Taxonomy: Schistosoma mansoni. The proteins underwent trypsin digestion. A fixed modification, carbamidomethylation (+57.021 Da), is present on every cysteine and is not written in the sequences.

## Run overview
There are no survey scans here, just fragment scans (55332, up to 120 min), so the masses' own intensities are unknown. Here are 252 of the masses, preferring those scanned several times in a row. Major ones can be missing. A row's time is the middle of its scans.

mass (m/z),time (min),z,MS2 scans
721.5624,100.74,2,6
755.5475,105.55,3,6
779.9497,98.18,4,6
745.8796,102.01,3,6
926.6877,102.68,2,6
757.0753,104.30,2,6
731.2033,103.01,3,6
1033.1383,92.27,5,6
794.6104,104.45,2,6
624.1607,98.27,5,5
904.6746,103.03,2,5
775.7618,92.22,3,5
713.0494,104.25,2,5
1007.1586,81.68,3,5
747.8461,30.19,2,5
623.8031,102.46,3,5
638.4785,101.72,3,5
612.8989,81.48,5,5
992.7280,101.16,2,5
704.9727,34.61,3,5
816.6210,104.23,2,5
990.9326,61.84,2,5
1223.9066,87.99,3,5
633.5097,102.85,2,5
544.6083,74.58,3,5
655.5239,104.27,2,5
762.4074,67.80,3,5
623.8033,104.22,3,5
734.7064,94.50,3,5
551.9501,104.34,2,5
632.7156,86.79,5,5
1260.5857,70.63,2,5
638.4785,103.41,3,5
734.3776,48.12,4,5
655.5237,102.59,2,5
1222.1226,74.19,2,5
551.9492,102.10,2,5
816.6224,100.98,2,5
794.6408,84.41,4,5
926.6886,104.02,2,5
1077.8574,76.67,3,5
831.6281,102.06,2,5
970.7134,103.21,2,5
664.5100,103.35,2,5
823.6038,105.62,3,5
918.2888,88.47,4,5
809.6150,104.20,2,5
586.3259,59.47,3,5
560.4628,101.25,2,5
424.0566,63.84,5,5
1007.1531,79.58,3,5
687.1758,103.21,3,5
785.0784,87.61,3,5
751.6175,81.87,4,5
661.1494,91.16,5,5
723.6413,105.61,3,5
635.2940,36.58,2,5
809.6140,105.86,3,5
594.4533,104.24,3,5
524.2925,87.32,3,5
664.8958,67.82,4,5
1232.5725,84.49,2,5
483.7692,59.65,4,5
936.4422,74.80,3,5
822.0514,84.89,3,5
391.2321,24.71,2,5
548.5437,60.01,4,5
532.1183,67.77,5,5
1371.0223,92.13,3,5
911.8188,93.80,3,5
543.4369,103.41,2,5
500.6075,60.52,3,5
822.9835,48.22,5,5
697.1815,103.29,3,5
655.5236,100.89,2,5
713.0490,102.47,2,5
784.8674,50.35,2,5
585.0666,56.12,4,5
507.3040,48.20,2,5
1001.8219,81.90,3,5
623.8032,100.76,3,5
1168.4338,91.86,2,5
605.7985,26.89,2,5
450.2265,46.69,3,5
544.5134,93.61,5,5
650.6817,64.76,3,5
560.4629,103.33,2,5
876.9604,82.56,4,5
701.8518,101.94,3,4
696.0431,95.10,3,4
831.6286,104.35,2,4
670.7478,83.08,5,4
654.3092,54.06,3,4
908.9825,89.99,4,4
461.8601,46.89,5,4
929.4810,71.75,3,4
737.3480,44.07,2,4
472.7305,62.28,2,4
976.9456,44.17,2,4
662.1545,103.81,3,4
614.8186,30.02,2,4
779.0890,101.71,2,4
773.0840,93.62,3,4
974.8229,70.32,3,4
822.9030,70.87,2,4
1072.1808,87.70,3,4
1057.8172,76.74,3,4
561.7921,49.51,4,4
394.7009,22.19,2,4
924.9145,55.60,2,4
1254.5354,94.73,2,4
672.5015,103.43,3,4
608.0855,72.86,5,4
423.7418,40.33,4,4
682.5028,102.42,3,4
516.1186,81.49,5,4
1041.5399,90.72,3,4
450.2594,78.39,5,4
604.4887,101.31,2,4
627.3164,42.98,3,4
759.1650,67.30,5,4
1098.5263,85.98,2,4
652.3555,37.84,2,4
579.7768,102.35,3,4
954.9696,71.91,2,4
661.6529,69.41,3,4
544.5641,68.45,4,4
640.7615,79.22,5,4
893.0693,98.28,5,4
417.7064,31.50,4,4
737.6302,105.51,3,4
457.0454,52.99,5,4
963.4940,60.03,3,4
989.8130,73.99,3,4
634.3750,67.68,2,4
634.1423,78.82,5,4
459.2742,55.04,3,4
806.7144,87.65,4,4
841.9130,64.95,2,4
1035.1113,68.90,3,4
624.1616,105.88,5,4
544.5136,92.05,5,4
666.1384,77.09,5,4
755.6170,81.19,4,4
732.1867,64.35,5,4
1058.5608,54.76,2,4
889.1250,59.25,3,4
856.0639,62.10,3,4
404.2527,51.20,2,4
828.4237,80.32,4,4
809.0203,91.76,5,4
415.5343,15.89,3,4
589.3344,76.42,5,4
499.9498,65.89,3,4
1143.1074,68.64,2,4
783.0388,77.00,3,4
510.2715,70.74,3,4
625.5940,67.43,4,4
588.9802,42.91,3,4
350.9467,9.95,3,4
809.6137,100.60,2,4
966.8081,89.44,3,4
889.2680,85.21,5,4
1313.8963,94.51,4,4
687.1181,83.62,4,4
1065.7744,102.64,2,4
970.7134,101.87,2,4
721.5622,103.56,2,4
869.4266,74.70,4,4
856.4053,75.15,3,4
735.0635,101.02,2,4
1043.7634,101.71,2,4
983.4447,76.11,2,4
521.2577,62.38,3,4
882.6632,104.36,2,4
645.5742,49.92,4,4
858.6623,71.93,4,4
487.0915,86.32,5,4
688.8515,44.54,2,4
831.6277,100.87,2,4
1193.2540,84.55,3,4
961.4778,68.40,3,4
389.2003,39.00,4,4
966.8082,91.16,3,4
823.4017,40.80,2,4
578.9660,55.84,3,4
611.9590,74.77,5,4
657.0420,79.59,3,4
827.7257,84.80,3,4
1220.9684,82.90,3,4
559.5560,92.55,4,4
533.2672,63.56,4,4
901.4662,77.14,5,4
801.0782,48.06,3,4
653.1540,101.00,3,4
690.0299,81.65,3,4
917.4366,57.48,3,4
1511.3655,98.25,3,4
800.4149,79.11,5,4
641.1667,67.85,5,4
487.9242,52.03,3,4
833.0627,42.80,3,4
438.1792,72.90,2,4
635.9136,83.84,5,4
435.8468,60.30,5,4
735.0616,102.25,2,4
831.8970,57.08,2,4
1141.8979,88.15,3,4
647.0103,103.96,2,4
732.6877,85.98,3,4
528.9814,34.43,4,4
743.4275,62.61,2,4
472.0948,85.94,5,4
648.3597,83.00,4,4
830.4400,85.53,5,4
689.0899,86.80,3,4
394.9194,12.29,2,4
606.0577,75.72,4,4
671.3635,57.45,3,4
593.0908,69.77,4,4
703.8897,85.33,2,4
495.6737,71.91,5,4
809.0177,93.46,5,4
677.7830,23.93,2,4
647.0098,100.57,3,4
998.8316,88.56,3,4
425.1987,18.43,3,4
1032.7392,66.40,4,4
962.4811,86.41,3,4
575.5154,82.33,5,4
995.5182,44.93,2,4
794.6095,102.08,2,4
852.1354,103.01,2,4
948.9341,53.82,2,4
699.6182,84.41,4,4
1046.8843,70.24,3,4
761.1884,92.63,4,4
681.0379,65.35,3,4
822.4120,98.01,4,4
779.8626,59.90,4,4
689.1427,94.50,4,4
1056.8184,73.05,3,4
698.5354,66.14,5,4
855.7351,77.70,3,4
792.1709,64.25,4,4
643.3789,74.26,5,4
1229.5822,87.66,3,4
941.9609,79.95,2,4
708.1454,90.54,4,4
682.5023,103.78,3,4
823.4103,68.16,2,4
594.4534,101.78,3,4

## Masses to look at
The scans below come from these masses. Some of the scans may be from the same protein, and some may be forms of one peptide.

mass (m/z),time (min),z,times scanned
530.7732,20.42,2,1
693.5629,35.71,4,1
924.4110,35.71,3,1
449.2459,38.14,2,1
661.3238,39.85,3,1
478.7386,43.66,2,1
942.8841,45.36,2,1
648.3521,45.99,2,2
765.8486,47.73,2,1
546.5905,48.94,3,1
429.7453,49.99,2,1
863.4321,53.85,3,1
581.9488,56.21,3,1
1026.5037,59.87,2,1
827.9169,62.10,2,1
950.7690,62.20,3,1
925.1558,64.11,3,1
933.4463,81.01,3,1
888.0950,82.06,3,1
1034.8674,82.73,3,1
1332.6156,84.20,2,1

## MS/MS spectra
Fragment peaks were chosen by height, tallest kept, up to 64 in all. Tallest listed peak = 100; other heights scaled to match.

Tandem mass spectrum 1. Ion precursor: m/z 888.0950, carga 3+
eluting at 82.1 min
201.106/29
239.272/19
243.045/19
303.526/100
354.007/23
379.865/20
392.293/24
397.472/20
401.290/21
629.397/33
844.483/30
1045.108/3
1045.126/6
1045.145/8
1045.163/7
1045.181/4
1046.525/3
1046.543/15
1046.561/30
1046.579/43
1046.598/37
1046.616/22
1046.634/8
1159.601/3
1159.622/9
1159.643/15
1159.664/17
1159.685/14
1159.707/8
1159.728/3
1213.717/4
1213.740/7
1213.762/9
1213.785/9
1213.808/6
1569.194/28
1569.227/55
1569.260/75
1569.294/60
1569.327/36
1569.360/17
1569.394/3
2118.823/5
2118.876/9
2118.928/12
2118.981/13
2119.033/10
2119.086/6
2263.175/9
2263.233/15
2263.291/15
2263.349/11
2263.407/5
First choice: SACNEYFPMANAFLTTSQIDILR, 0.60
Peak labels: y3 (401.290); y5 (629.397); y7 (844.483); y9 (1046.579); y10 (1159.664)

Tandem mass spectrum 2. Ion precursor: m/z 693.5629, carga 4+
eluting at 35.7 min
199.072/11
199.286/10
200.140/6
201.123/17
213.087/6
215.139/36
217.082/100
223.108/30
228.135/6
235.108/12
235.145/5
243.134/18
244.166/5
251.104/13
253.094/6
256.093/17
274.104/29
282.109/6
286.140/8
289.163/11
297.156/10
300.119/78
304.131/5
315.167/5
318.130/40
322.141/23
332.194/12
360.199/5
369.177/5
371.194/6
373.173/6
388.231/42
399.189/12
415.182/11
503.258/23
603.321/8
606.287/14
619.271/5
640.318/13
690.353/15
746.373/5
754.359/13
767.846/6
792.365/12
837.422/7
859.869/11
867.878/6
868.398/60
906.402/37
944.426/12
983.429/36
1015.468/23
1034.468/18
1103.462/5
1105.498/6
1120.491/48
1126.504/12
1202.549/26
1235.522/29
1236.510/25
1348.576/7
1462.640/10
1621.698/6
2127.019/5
First choice: SETVGESYALNSANIDHDNNHDVNR, 0.99
Peak labels: b2-H2O (199.072); internal-LN-CO (200.140); internal-TV (201.123); b2 (217.082); internal-SY-CO (223.108); internal-LN (228.135); internal-YA (235.108); internal-SY (251.104); internal-DH (253.094); internal-GES-H2O (256.093); internal-GES (274.104); internal-VGE (286.140); y2 (289.163); internal-LNS-H2O (297.156); b3-H2O (300.119); internal-SYA-H2O (304.131); internal-LNS (315.167); b3 (318.130); internal-SYA (322.141); internal-VGES (373.173); y3 (388.231); b4-H2O (399.189); y4 (503.258); y5 (640.318); y6 (754.359); y15^2 (867.878); y7 (868.398); y8 (983.429); y9-NH3 (1103.462); y9 (1120.491); y10 (1235.522); y12 (1462.640)
Likely interfering peptide: AIPAQNWSDTQR (2+, m/z 693.84): y5 (606.287); y6 (792.365); y7 (906.402); y8 (1034.468); y9 (1105.498); y10 (1202.549)

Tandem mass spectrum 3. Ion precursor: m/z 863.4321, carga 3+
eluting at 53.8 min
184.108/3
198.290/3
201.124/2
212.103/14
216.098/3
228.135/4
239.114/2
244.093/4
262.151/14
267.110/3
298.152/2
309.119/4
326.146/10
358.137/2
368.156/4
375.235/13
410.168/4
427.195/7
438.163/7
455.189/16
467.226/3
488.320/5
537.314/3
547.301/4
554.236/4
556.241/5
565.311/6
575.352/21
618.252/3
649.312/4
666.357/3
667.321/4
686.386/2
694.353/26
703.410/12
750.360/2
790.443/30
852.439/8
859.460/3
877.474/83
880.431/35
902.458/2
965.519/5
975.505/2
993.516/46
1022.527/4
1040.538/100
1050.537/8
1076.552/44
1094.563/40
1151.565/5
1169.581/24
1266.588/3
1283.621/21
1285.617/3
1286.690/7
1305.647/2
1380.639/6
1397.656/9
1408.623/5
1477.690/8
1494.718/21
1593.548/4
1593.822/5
First choice: GGLVTHEWITPNNEYSSQSIISR, 0.75
Peak labels: internal-PN-CO (184.108); internal-VT (201.124); internal-PN (212.103); internal-SQ (216.098); b3 (228.135); internal-TH (239.114); internal-NE (244.093); y2 (262.151); internal-HE (267.110); internal-PNN (326.146); internal-NNE (358.137); internal-THE (368.156); y3 (375.235); internal-TPNN (427.195); internal-PNNE (455.189); internal-VTHE (467.226); y4 (488.320); a6 (537.314); b6-H2O (547.301); internal-THEW (554.236); b6 (565.311); y5 (575.352); internal-PNNEY (618.252); a7 (666.357); y6-NH3 (686.386); b7 (694.353); y6 (703.410); y7 (790.443); a8 (852.439); y8-H2O (859.460); y8 (877.474); b8 (880.431); a9 (965.519); b9-H2O (975.505); b9 (993.516); y9-H2O (1022.527); y9 (1040.538); b10-H2O (1076.552); b10 (1094.563); y10-H2O (1151.565); y10 (1169.581); y11-NH3 (1266.588); y11 (1283.621); y12-NH3 (1380.639); y12 (1397.656); y13-NH3 (1477.690); y13 (1494.718)

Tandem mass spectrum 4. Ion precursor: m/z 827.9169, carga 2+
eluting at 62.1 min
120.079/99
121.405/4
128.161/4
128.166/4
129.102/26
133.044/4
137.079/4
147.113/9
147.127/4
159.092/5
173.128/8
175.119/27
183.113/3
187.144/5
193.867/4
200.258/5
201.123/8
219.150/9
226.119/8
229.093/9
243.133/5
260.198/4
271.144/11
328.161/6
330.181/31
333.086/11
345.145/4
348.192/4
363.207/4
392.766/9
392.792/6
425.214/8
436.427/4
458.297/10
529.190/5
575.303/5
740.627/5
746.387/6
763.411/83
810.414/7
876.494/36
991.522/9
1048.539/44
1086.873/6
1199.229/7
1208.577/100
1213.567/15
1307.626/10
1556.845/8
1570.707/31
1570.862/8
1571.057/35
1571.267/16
First choice: LSFVCGDIPQISYR, 0.99
Peak labels: imm F (120.079); imm C(cam) (133.044); a2 (173.128); y1 (175.119); b2-H2O (183.113); b2 (201.123); internal-PQ (226.119); b3-H2O (330.181); internal-CGD (333.086); b3 (348.192); y3 (425.214); y6-NH3 (746.387); y6 (763.411); y7 (876.494); y8 (991.522); y9 (1048.539); y10 (1208.577)

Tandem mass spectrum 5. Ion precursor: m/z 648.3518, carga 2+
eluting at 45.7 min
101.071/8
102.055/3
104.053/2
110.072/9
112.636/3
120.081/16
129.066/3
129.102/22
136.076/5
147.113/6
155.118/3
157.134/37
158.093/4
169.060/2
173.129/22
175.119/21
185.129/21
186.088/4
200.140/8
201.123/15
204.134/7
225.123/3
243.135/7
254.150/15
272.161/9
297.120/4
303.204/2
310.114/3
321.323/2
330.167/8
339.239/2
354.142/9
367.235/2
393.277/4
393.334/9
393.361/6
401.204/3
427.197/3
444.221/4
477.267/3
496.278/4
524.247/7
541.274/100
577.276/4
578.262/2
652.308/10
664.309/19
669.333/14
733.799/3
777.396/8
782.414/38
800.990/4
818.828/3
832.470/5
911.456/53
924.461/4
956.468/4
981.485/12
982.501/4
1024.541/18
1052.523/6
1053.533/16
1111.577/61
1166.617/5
First choice: AISIELQPGPDR, 0.99
Peak labels: imm Q (101.071); imm E (102.055); a2 (157.134); y1-NH3 (158.093); internal-IS-CO (173.129); y1 (175.119); b2 (185.129); internal-IS (201.123); internal-IE-H2O (225.123); internal-IE (243.135); b3-H2O (254.150); b3 (272.161); internal-SIE (330.167); b4-H2O (367.235); y4-NH3 (427.197); y4 (444.221); b5-H2O (496.278); y5-NH3 (524.247); y5 (541.274); y6-NH3 (652.308); y6 (669.333); y7 (782.414); y8 (911.456); y9 (1024.541); y10 (1111.577)
Likely interfering peptide: EGQGFISAAEMR (2+, m/z 648.31): y5 (577.276); y6 (664.309); y7 (777.396); y8 (924.461); y9 (981.485)

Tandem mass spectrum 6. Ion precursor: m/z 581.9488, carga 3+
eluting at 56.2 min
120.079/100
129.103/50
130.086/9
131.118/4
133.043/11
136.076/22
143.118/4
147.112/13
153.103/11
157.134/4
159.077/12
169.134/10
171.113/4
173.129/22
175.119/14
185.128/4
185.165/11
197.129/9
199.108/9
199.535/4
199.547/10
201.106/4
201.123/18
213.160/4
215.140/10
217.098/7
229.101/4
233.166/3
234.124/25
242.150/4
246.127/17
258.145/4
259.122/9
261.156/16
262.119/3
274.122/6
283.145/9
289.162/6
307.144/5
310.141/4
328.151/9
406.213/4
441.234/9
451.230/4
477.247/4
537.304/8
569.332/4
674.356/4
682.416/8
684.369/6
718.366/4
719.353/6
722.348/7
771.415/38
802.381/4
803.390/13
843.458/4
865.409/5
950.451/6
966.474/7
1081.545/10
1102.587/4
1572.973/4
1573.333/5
First choice: NFCLQYFPHAATFK, 0.90
Peak labels: imm F (120.079); y1-H2O (129.103); y1-NH3 (130.086); imm C(cam) (133.043); imm Y (136.076); y1 (147.112); a2 (234.124); b2 (262.119); y8-NH3^2 (451.230); y5 (537.304); y6 (674.356); y7 (771.415); y9 (1081.545)

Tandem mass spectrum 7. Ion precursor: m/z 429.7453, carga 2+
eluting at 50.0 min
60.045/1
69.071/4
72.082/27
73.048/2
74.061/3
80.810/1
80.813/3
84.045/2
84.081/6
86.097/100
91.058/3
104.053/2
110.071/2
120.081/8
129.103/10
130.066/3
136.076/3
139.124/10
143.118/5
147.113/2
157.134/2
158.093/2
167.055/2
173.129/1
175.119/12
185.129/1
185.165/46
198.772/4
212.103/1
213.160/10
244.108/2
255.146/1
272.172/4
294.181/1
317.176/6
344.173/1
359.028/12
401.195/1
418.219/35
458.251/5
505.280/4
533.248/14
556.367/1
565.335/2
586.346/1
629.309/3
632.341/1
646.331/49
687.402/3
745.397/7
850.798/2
First choice: LVLDGWR, 0.99
Peak labels: imm V (72.082); imm L/I (86.097); y1-NH3 (158.093); y1 (175.119); a2 (185.165); b2 (213.160); internal-GW (244.108); y2-NH3 (344.173); y3-NH3 (401.195); y3 (418.219); y4 (533.248); y5-NH3 (629.309); y5 (646.331); y6 (745.397)

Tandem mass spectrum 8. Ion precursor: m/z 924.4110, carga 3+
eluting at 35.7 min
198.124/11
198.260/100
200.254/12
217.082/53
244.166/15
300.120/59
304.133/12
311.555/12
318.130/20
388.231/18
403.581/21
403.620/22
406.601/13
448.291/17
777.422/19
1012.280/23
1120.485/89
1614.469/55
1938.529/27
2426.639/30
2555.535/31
The same neutral mass as scan 2, in a different charge state and at about the same time. Recurring here: that scan's b2, b3, y3 and y9.
First choice: SETVGESYALNSANIDHDNNHDVNR, 0.60
Peak labels: b2 (217.082); b3-H2O (300.120); b3 (318.130); y3 (388.231); y9 (1120.485)

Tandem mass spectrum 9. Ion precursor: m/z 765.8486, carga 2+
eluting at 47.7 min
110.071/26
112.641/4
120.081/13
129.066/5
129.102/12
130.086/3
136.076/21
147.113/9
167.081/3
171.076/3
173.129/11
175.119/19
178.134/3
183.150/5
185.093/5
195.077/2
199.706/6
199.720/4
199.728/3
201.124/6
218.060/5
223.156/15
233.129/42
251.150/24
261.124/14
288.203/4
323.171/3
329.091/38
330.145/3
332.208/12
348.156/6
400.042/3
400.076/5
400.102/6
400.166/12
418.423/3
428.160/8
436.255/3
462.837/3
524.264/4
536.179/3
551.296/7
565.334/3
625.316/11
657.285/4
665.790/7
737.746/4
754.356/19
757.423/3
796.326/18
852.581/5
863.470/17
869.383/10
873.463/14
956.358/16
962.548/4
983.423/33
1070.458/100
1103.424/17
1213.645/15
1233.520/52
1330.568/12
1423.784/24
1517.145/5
First choice: LSPYSNDETAFMR, 0.99
Peak labels: imm F (120.081); imm Y (136.076); internal-SP-H2O (167.081); a2 (173.129); y1 (175.119); internal-SP (185.093); b2 (201.124); internal-PY-CO (233.129); internal-PY (261.124); internal-SPY-H2O (330.145); internal-SPY (348.156); y4 (524.264); y5 (625.316); y11^2 (665.790); y6 (754.356); y7 (869.383); y8 (983.423); y9 (1070.458); y10 (1233.520); y11 (1330.568)
Likely interfering peptide: HLVSNPPQPIGGHVFQVTVNR (3+, m/z 766.08): b2 (251.150); b5 (551.296); y7 (863.470); b8 (873.463); y8 (962.548); y11 (1213.645); y13 (1423.784)

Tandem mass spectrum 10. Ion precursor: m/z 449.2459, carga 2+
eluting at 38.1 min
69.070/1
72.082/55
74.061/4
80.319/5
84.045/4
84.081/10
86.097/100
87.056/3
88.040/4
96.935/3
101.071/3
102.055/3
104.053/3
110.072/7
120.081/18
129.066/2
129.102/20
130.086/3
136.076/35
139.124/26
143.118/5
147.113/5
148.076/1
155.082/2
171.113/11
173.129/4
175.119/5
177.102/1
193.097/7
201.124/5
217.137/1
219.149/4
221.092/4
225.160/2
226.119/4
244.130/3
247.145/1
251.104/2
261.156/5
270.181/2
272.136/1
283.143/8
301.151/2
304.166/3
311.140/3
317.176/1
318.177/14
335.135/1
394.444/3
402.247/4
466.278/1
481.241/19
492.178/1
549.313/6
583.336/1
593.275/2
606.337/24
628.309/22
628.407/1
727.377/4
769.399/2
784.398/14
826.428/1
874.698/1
First choice: LGVFYGNK, 0.99
Peak labels: imm V (72.082); imm K-NH3 (84.081); imm L/I (86.097); imm N (87.056); imm F (120.081); y1-H2O (129.102); y1-NH3 (130.086); imm Y (136.076); a2 (143.118); y1 (147.113); b2 (171.113); internal-YG-CO (193.097); internal-VF-CO (219.149); internal-YG (221.092); y2-NH3 (244.130); internal-VF (247.145); y2 (261.156); b3 (270.181); internal-FY-CO (283.143); y3-NH3 (301.151); internal-GVF (304.166); internal-FY (311.140); y3 (318.177); internal-YGN (335.135); y4 (481.241); y5 (628.309); y6 (727.377); y7 (784.398)
Likely interfering peptide: AGYGFINR (2+, m/z 449.23): b2 (129.066); y1 (175.119); y3 (402.247); y4 (549.313); y5 (606.337); y6 (769.399)

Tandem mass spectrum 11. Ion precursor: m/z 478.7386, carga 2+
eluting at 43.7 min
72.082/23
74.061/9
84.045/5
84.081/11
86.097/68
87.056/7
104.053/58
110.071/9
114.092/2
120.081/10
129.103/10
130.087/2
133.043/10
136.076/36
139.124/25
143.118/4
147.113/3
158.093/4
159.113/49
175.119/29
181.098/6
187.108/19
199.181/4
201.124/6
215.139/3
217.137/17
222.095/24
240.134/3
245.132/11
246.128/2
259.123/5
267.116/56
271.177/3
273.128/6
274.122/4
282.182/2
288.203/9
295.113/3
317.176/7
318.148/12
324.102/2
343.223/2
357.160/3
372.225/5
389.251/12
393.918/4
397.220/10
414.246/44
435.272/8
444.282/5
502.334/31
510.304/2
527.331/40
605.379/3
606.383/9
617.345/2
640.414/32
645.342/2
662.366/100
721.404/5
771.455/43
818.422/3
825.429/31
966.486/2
First choice: MYCLTIR, 0.99
Peak labels: imm T (74.061); imm L/I (86.097); imm M (104.053); imm C(cam) (133.043); imm Y (136.076); y1-NH3 (158.093); y1 (175.119); internal-LT (215.139); internal-CL-CO (246.128); a2 (267.116); y2-NH3 (271.177); internal-CL (274.122); y2 (288.203); b2 (295.113); internal-YC (324.102); y3-NH3 (372.225); y3 (389.251); y4 (502.334); y5-NH3 (645.342); y5 (662.366); y6 (825.429)

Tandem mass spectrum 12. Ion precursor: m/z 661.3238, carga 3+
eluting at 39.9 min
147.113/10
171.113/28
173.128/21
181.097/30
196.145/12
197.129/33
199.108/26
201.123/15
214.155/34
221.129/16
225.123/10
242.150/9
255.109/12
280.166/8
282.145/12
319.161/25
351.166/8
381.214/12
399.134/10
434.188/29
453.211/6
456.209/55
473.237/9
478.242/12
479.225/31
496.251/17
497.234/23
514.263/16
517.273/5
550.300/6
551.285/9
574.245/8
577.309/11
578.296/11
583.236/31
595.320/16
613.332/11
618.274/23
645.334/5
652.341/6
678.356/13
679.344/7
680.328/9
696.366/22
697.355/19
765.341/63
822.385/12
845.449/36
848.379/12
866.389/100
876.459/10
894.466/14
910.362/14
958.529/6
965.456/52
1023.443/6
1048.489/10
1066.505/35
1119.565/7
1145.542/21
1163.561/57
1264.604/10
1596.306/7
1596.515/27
First choice: TDVHNNDNLISLQTSGPR as its M+1 isotope, 0.60; or TDVHNNDN(deam)LISLQTSGPR, 0.05; or TDVHNN(deam)DNLISLQTSGPR, 0.05
Peak labels, assuming the first: b4 (453.211); y5 (517.273); y6 (645.334); y8 (845.449); b8 (910.362); y9 (958.529); b9 (1023.443)

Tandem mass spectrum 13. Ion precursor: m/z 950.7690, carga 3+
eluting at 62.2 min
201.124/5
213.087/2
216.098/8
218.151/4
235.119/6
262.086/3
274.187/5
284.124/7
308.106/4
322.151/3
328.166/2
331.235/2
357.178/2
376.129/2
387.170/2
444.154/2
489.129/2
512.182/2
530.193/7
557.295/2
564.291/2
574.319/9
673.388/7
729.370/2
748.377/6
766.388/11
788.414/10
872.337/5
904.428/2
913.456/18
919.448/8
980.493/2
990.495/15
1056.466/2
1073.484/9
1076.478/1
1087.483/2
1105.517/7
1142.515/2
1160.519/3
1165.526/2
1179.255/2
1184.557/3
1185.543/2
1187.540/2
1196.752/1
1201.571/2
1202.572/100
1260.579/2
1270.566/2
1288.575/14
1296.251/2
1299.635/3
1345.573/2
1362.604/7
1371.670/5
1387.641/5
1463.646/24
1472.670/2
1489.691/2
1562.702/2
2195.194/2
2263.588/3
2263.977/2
First choice: SPHPFTVFCSQVTCPDAMDVNELAK, 0.99
Peak labels: y2-NH3 (201.124); internal-PD (213.087); internal-SQ (216.098); y2 (218.151); internal-PH (235.119); internal-TC (262.086); internal-PDA (284.124); internal-FC (308.106); b3 (322.151); y3 (331.235); internal-NEL (357.178); internal-CSQ (376.129); internal-CPDA (444.154); internal-PDAMD (530.193); y5-NH3 (557.295); y5 (574.319); y6 (673.388); b7-H2O (748.377); b7 (766.388); y7 (788.414); b8 (913.456); y8 (919.448); y9 (990.495); b9 (1073.484); y10 (1105.517); b10-H2O (1142.515); b10 (1160.519); y11-H2O (1184.557); y11-NH3 (1185.543); y11 (1202.572); a11 (1260.579); b11-H2O (1270.566); b11 (1288.575); y12-NH3 (1345.573); y12 (1362.604); b12 (1387.641); y13 (1463.646)

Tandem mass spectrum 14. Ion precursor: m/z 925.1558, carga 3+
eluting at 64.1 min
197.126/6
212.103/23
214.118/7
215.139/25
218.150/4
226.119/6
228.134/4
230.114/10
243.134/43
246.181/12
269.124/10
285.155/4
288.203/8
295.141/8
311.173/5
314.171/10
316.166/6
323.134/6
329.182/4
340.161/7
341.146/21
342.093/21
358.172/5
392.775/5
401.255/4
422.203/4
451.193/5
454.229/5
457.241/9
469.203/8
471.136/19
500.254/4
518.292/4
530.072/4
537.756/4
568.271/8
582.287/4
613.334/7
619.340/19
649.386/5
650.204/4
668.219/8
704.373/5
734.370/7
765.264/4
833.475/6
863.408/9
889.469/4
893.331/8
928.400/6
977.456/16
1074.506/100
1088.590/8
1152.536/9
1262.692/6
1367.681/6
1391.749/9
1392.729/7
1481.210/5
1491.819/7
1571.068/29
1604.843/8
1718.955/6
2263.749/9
First choice: IEAGTQVQQTLNVECLRPFTEIVK, 0.90
Peak labels: a2 (215.139); b2 (243.134); y2 (246.181); b3 (314.171); b5-H2O (454.229); b6-H2O (582.287); y7 (833.475); y10 (1262.692); y13 (1604.843)

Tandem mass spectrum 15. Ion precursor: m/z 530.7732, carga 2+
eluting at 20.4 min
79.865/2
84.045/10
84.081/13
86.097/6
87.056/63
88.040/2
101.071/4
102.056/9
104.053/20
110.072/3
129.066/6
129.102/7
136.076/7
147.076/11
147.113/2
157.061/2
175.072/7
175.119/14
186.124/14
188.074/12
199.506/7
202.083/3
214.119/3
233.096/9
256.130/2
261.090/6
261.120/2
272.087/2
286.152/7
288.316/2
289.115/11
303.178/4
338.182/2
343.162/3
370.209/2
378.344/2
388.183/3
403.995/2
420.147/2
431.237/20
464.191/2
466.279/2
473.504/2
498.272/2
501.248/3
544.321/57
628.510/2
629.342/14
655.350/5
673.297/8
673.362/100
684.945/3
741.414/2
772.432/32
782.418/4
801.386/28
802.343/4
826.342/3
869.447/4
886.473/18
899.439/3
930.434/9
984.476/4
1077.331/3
First choice: SSNVEIQQR, 0.99
Peak labels: imm E-H2O (84.045); imm L/I (86.097); imm N (87.056); imm Q (101.071); imm E (102.056); a2 (147.076); b2-H2O (157.061); b2 (175.072); y1 (175.119); internal-NV-CO (186.124); internal-SN (202.083); internal-NV (214.119); a3 (261.120); b3-NH3 (272.087); y2-NH3 (286.152); b3 (289.115); y2 (303.178); internal-NVE (343.162); internal-IQQ (370.209); b4 (388.183); y3 (431.237); y4 (544.321); y5-H2O (655.350); y5 (673.362); y6 (772.432); y7-NH3 (869.447); y7 (886.473)

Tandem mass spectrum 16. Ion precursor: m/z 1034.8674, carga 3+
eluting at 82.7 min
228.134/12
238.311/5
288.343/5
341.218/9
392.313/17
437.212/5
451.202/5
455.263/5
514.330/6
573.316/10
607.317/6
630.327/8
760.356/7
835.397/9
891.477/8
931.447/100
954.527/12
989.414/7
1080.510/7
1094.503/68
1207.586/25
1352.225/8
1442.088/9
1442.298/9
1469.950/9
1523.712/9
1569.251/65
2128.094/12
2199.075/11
First choice: LNLNPSTTLPDLTTVDSLIYPTCPPGFR, 0.90
Peak labels: b2 (228.134); b3 (341.218); b4 (455.263); y5 (573.316); y8 (931.447); b9 (954.527); y9 (1094.503); y10 (1207.586)

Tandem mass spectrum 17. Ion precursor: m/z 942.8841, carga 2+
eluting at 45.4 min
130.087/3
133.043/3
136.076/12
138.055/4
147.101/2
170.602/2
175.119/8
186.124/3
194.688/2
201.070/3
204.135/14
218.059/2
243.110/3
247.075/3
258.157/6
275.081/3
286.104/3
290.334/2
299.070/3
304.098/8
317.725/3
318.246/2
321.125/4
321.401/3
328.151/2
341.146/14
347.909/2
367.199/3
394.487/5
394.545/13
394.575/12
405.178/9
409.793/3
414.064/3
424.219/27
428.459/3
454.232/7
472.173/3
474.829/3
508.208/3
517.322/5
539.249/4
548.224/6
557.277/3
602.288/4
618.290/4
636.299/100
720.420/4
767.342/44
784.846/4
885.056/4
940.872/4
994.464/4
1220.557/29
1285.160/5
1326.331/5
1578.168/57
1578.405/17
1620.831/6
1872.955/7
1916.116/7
First choice: MDGCNSPENIMPDGYGK, 0.99
Peak labels: y1-NH3 (130.087); imm C(cam) (133.043); imm Y (136.076); y2-H2O (186.124); y2 (204.135); internal-GC (218.059); b2 (247.075); internal-CN (275.081); b3 (304.098); internal-PEN (341.146); y3 (367.199); y4 (424.219); internal-PENI (454.232); y5 (539.249); y6-H2O (618.290); y6 (636.299); y7 (767.342); y9 (994.464); y11 (1220.557)

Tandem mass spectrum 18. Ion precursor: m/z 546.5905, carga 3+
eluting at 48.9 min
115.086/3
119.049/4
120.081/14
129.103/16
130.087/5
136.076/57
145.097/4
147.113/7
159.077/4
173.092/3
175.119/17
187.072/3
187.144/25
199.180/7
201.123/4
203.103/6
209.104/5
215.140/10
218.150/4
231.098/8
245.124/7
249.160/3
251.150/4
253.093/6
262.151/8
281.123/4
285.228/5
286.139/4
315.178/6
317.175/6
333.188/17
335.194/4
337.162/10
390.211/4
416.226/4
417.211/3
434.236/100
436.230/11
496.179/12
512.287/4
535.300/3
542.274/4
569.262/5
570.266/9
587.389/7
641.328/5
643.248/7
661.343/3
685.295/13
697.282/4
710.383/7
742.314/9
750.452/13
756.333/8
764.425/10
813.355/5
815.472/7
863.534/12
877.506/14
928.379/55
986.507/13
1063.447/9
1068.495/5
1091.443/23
First choice: ADVFHDAGDYITASR, 0.99
Peak labels: imm F (120.081); imm Y (136.076); internal-TA-CO (145.097); a2 (159.077); internal-TA (173.092); y1 (175.119); b2 (187.072); internal-IT-CO (187.144); internal-IT (215.140); y2-NH3 (245.124); internal-HD (253.093); y2 (262.151); b3 (286.139); y3-H2O (315.178); y3 (333.188); y4-H2O (416.226); y4-NH3 (417.211); y4 (434.236); a5 (542.274); b5 (570.266); b6 (685.295); y6 (710.383); b7 (756.333); b8 (813.355); b9 (928.379); a10 (1063.447); y10 (1068.495); b10 (1091.443)

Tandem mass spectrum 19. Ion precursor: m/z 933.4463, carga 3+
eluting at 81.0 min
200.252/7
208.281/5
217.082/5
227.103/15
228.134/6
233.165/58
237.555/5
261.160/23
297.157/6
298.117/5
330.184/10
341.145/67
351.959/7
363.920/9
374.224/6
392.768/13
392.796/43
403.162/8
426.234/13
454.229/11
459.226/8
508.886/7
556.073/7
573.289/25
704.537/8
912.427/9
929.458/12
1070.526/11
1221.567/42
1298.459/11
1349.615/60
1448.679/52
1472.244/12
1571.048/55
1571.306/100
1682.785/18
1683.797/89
First choice: LFSEWPENISFVQEYNEIFNHR, 0.90
Peak labels: a2 (233.165); b2 (261.160); b3-H2O (330.184); internal-PEN (341.145); internal-SEW (403.162); internal-PENI (454.229); b4-H2O (459.226); y4 (573.289); y7-NH3 (912.427); y7 (929.458); y9 (1221.567); y10 (1349.615); y11 (1448.679); y13 (1682.785)

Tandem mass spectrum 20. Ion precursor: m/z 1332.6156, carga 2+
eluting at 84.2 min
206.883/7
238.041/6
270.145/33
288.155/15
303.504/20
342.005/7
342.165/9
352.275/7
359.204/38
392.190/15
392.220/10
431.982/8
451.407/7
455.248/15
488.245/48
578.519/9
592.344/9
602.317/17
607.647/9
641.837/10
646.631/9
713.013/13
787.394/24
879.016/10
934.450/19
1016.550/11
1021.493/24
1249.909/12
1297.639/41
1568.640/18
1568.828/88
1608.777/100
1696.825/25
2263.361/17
First choice: SSLYWSDESPVDYLSFALDEPSR as its M+1 isotope, 0.90
Peak labels: b3-H2O (270.145); b3 (288.155); y3 (359.204); y4 (488.245); y7 (787.394); y9 (1021.493); y11 (1297.639); y14 (1608.777)

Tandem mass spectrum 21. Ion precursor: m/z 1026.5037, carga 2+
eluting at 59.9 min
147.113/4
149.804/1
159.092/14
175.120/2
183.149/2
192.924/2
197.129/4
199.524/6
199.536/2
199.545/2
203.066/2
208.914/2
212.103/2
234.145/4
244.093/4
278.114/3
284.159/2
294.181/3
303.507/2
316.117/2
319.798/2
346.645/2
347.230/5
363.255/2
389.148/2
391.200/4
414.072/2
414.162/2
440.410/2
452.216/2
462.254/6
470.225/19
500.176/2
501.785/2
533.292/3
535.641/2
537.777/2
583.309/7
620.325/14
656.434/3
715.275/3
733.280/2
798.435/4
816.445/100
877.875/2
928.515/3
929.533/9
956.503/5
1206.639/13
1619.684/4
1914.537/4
First choice: WSDQTDINYIPVSADISK, 0.99
Peak labels: y1 (147.113); imm W (159.092); internal-PV (197.129); internal-SD (203.066); y2 (234.145); internal-DQ (244.093); internal-NY (278.114); internal-PVS (284.159); y3 (347.230); b3 (389.148); internal-INY (391.200); y4 (462.254); internal-PVSAD (470.225); b4-NH3 (500.176); y5 (533.292); internal-PVSADI (583.309); y6 (620.325); b6-H2O (715.275); b6 (733.280); y8-H2O (798.435); y8 (816.445); y9 (929.533); y11 (1206.639)

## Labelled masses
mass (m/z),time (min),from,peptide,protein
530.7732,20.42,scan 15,SSNVEIQQR,AP-2 complex subunit alpha (A0A3Q0KHN0)
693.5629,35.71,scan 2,SETVGESYALNSANIDHDNNHDVNR,AP-2 complex subunit alpha (A0A3Q0KHN0)
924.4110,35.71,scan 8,SETVGESYALNSANIDHDNNHDVNR (uncertain),"AP-2 complex subunit alpha (A0A3Q0KHN0), if the peptide is right"
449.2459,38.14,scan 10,LGVFYGNK,AP-2 complex subunit alpha (A0A3Q0KHN0)
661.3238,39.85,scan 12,TDVHNNDNLISLQTSGPR as its M+1 isotope (uncertain),"C-type lectin domain-containing protein (A0A5K4F1D1), if the peptide is right"
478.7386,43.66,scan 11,MYCLTIR,AP-2 complex subunit alpha (A0A3Q0KHN0)
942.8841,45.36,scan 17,MDGCNSPENIMPDGYGK,NAGAL
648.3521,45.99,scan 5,AISIELQPGPDR,AP-2 complex subunit alpha (A0A3Q0KHN0)
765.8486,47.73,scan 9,LSPYSNDETAFMR,C-type lectin domain-containing protein (A0A5K4F1D1)
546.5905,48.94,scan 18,ADVFHDAGDYITASR,N-terminal acetlytransferase-related (G4VJK0)
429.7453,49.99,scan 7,LVLDGWR,NAGAL
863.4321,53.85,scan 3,GGLVTHEWITPNNEYSSQSIISR (uncertain),-
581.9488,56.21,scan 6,NFCLQYFPHAATFK,C-type lectin domain-containing protein (A0A5K4F1D1)
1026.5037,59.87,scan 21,WSDQTDINYIPVSADISK,C-type lectin domain-containing protein (A0A5K4F1D1)
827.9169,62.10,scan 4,LSFVCGDIPQISYR,C-type lectin domain-containing protein (A0A5K4F1D1)
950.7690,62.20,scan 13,SPHPFTVFCSQVTCPDAMDVNELAK,AP-2 complex subunit alpha (A0A3Q0KHN0)
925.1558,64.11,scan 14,IEAGTQVQQTLNVECLRPFTEIVK,AP-2 complex subunit alpha (A0A3Q0KHN0)
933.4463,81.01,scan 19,LFSEWPENISFVQEYNEIFNHR,N-terminal acetlytransferase-related (G4VJK0)
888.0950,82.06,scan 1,SACNEYFPMANAFLTTSQIDILR (uncertain),"N-terminal acetlytransferase-related (G4VJK0), if the peptide is right"
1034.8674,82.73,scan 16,LNLNPSTTLPDLTTVDSLIYPTCPPGFR,C-type lectin domain-containing protein (A0A5K4F1D1)
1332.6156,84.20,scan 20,SSLYWSDESPVDYLSFALDEPSR as its M+1 isotope,C-type lectin domain-containing protein (A0A5K4F1D1)

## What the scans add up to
- Scans 2, 5, 10, 11, 13, 14 and 15: 7 peptides of AP-2 complex subunit alpha (A0A3Q0KHN0). These scans cover residues 570-578, 629-653, 743-811 and 925-931 of its 949 residues. Scan 8 may belong here too.
- Scans 4, 6, 9, 16, 20 and 21: 6 peptides of C-type lectin domain-containing protein (A0A5K4F1D1). These scans cover residues 35-48, 144-157, 352-364, 562-584, 1394-1411 and 1448-1475 of its 2153 residues. Scan 12 may belong here too.
- Scans 7 and 17: 2 peptides of Alpha-galactosidase (NAGAL, G4VLE3). These scans cover residues 41-47 and 135-151 of its 408 residues.
- Scans 18 and 19: 2 peptides of N-terminal acetlytransferase-related (G4VJK0). These scans cover residues 425-439 and 756-777 of its 950 residues. Scan 1 may belong here too.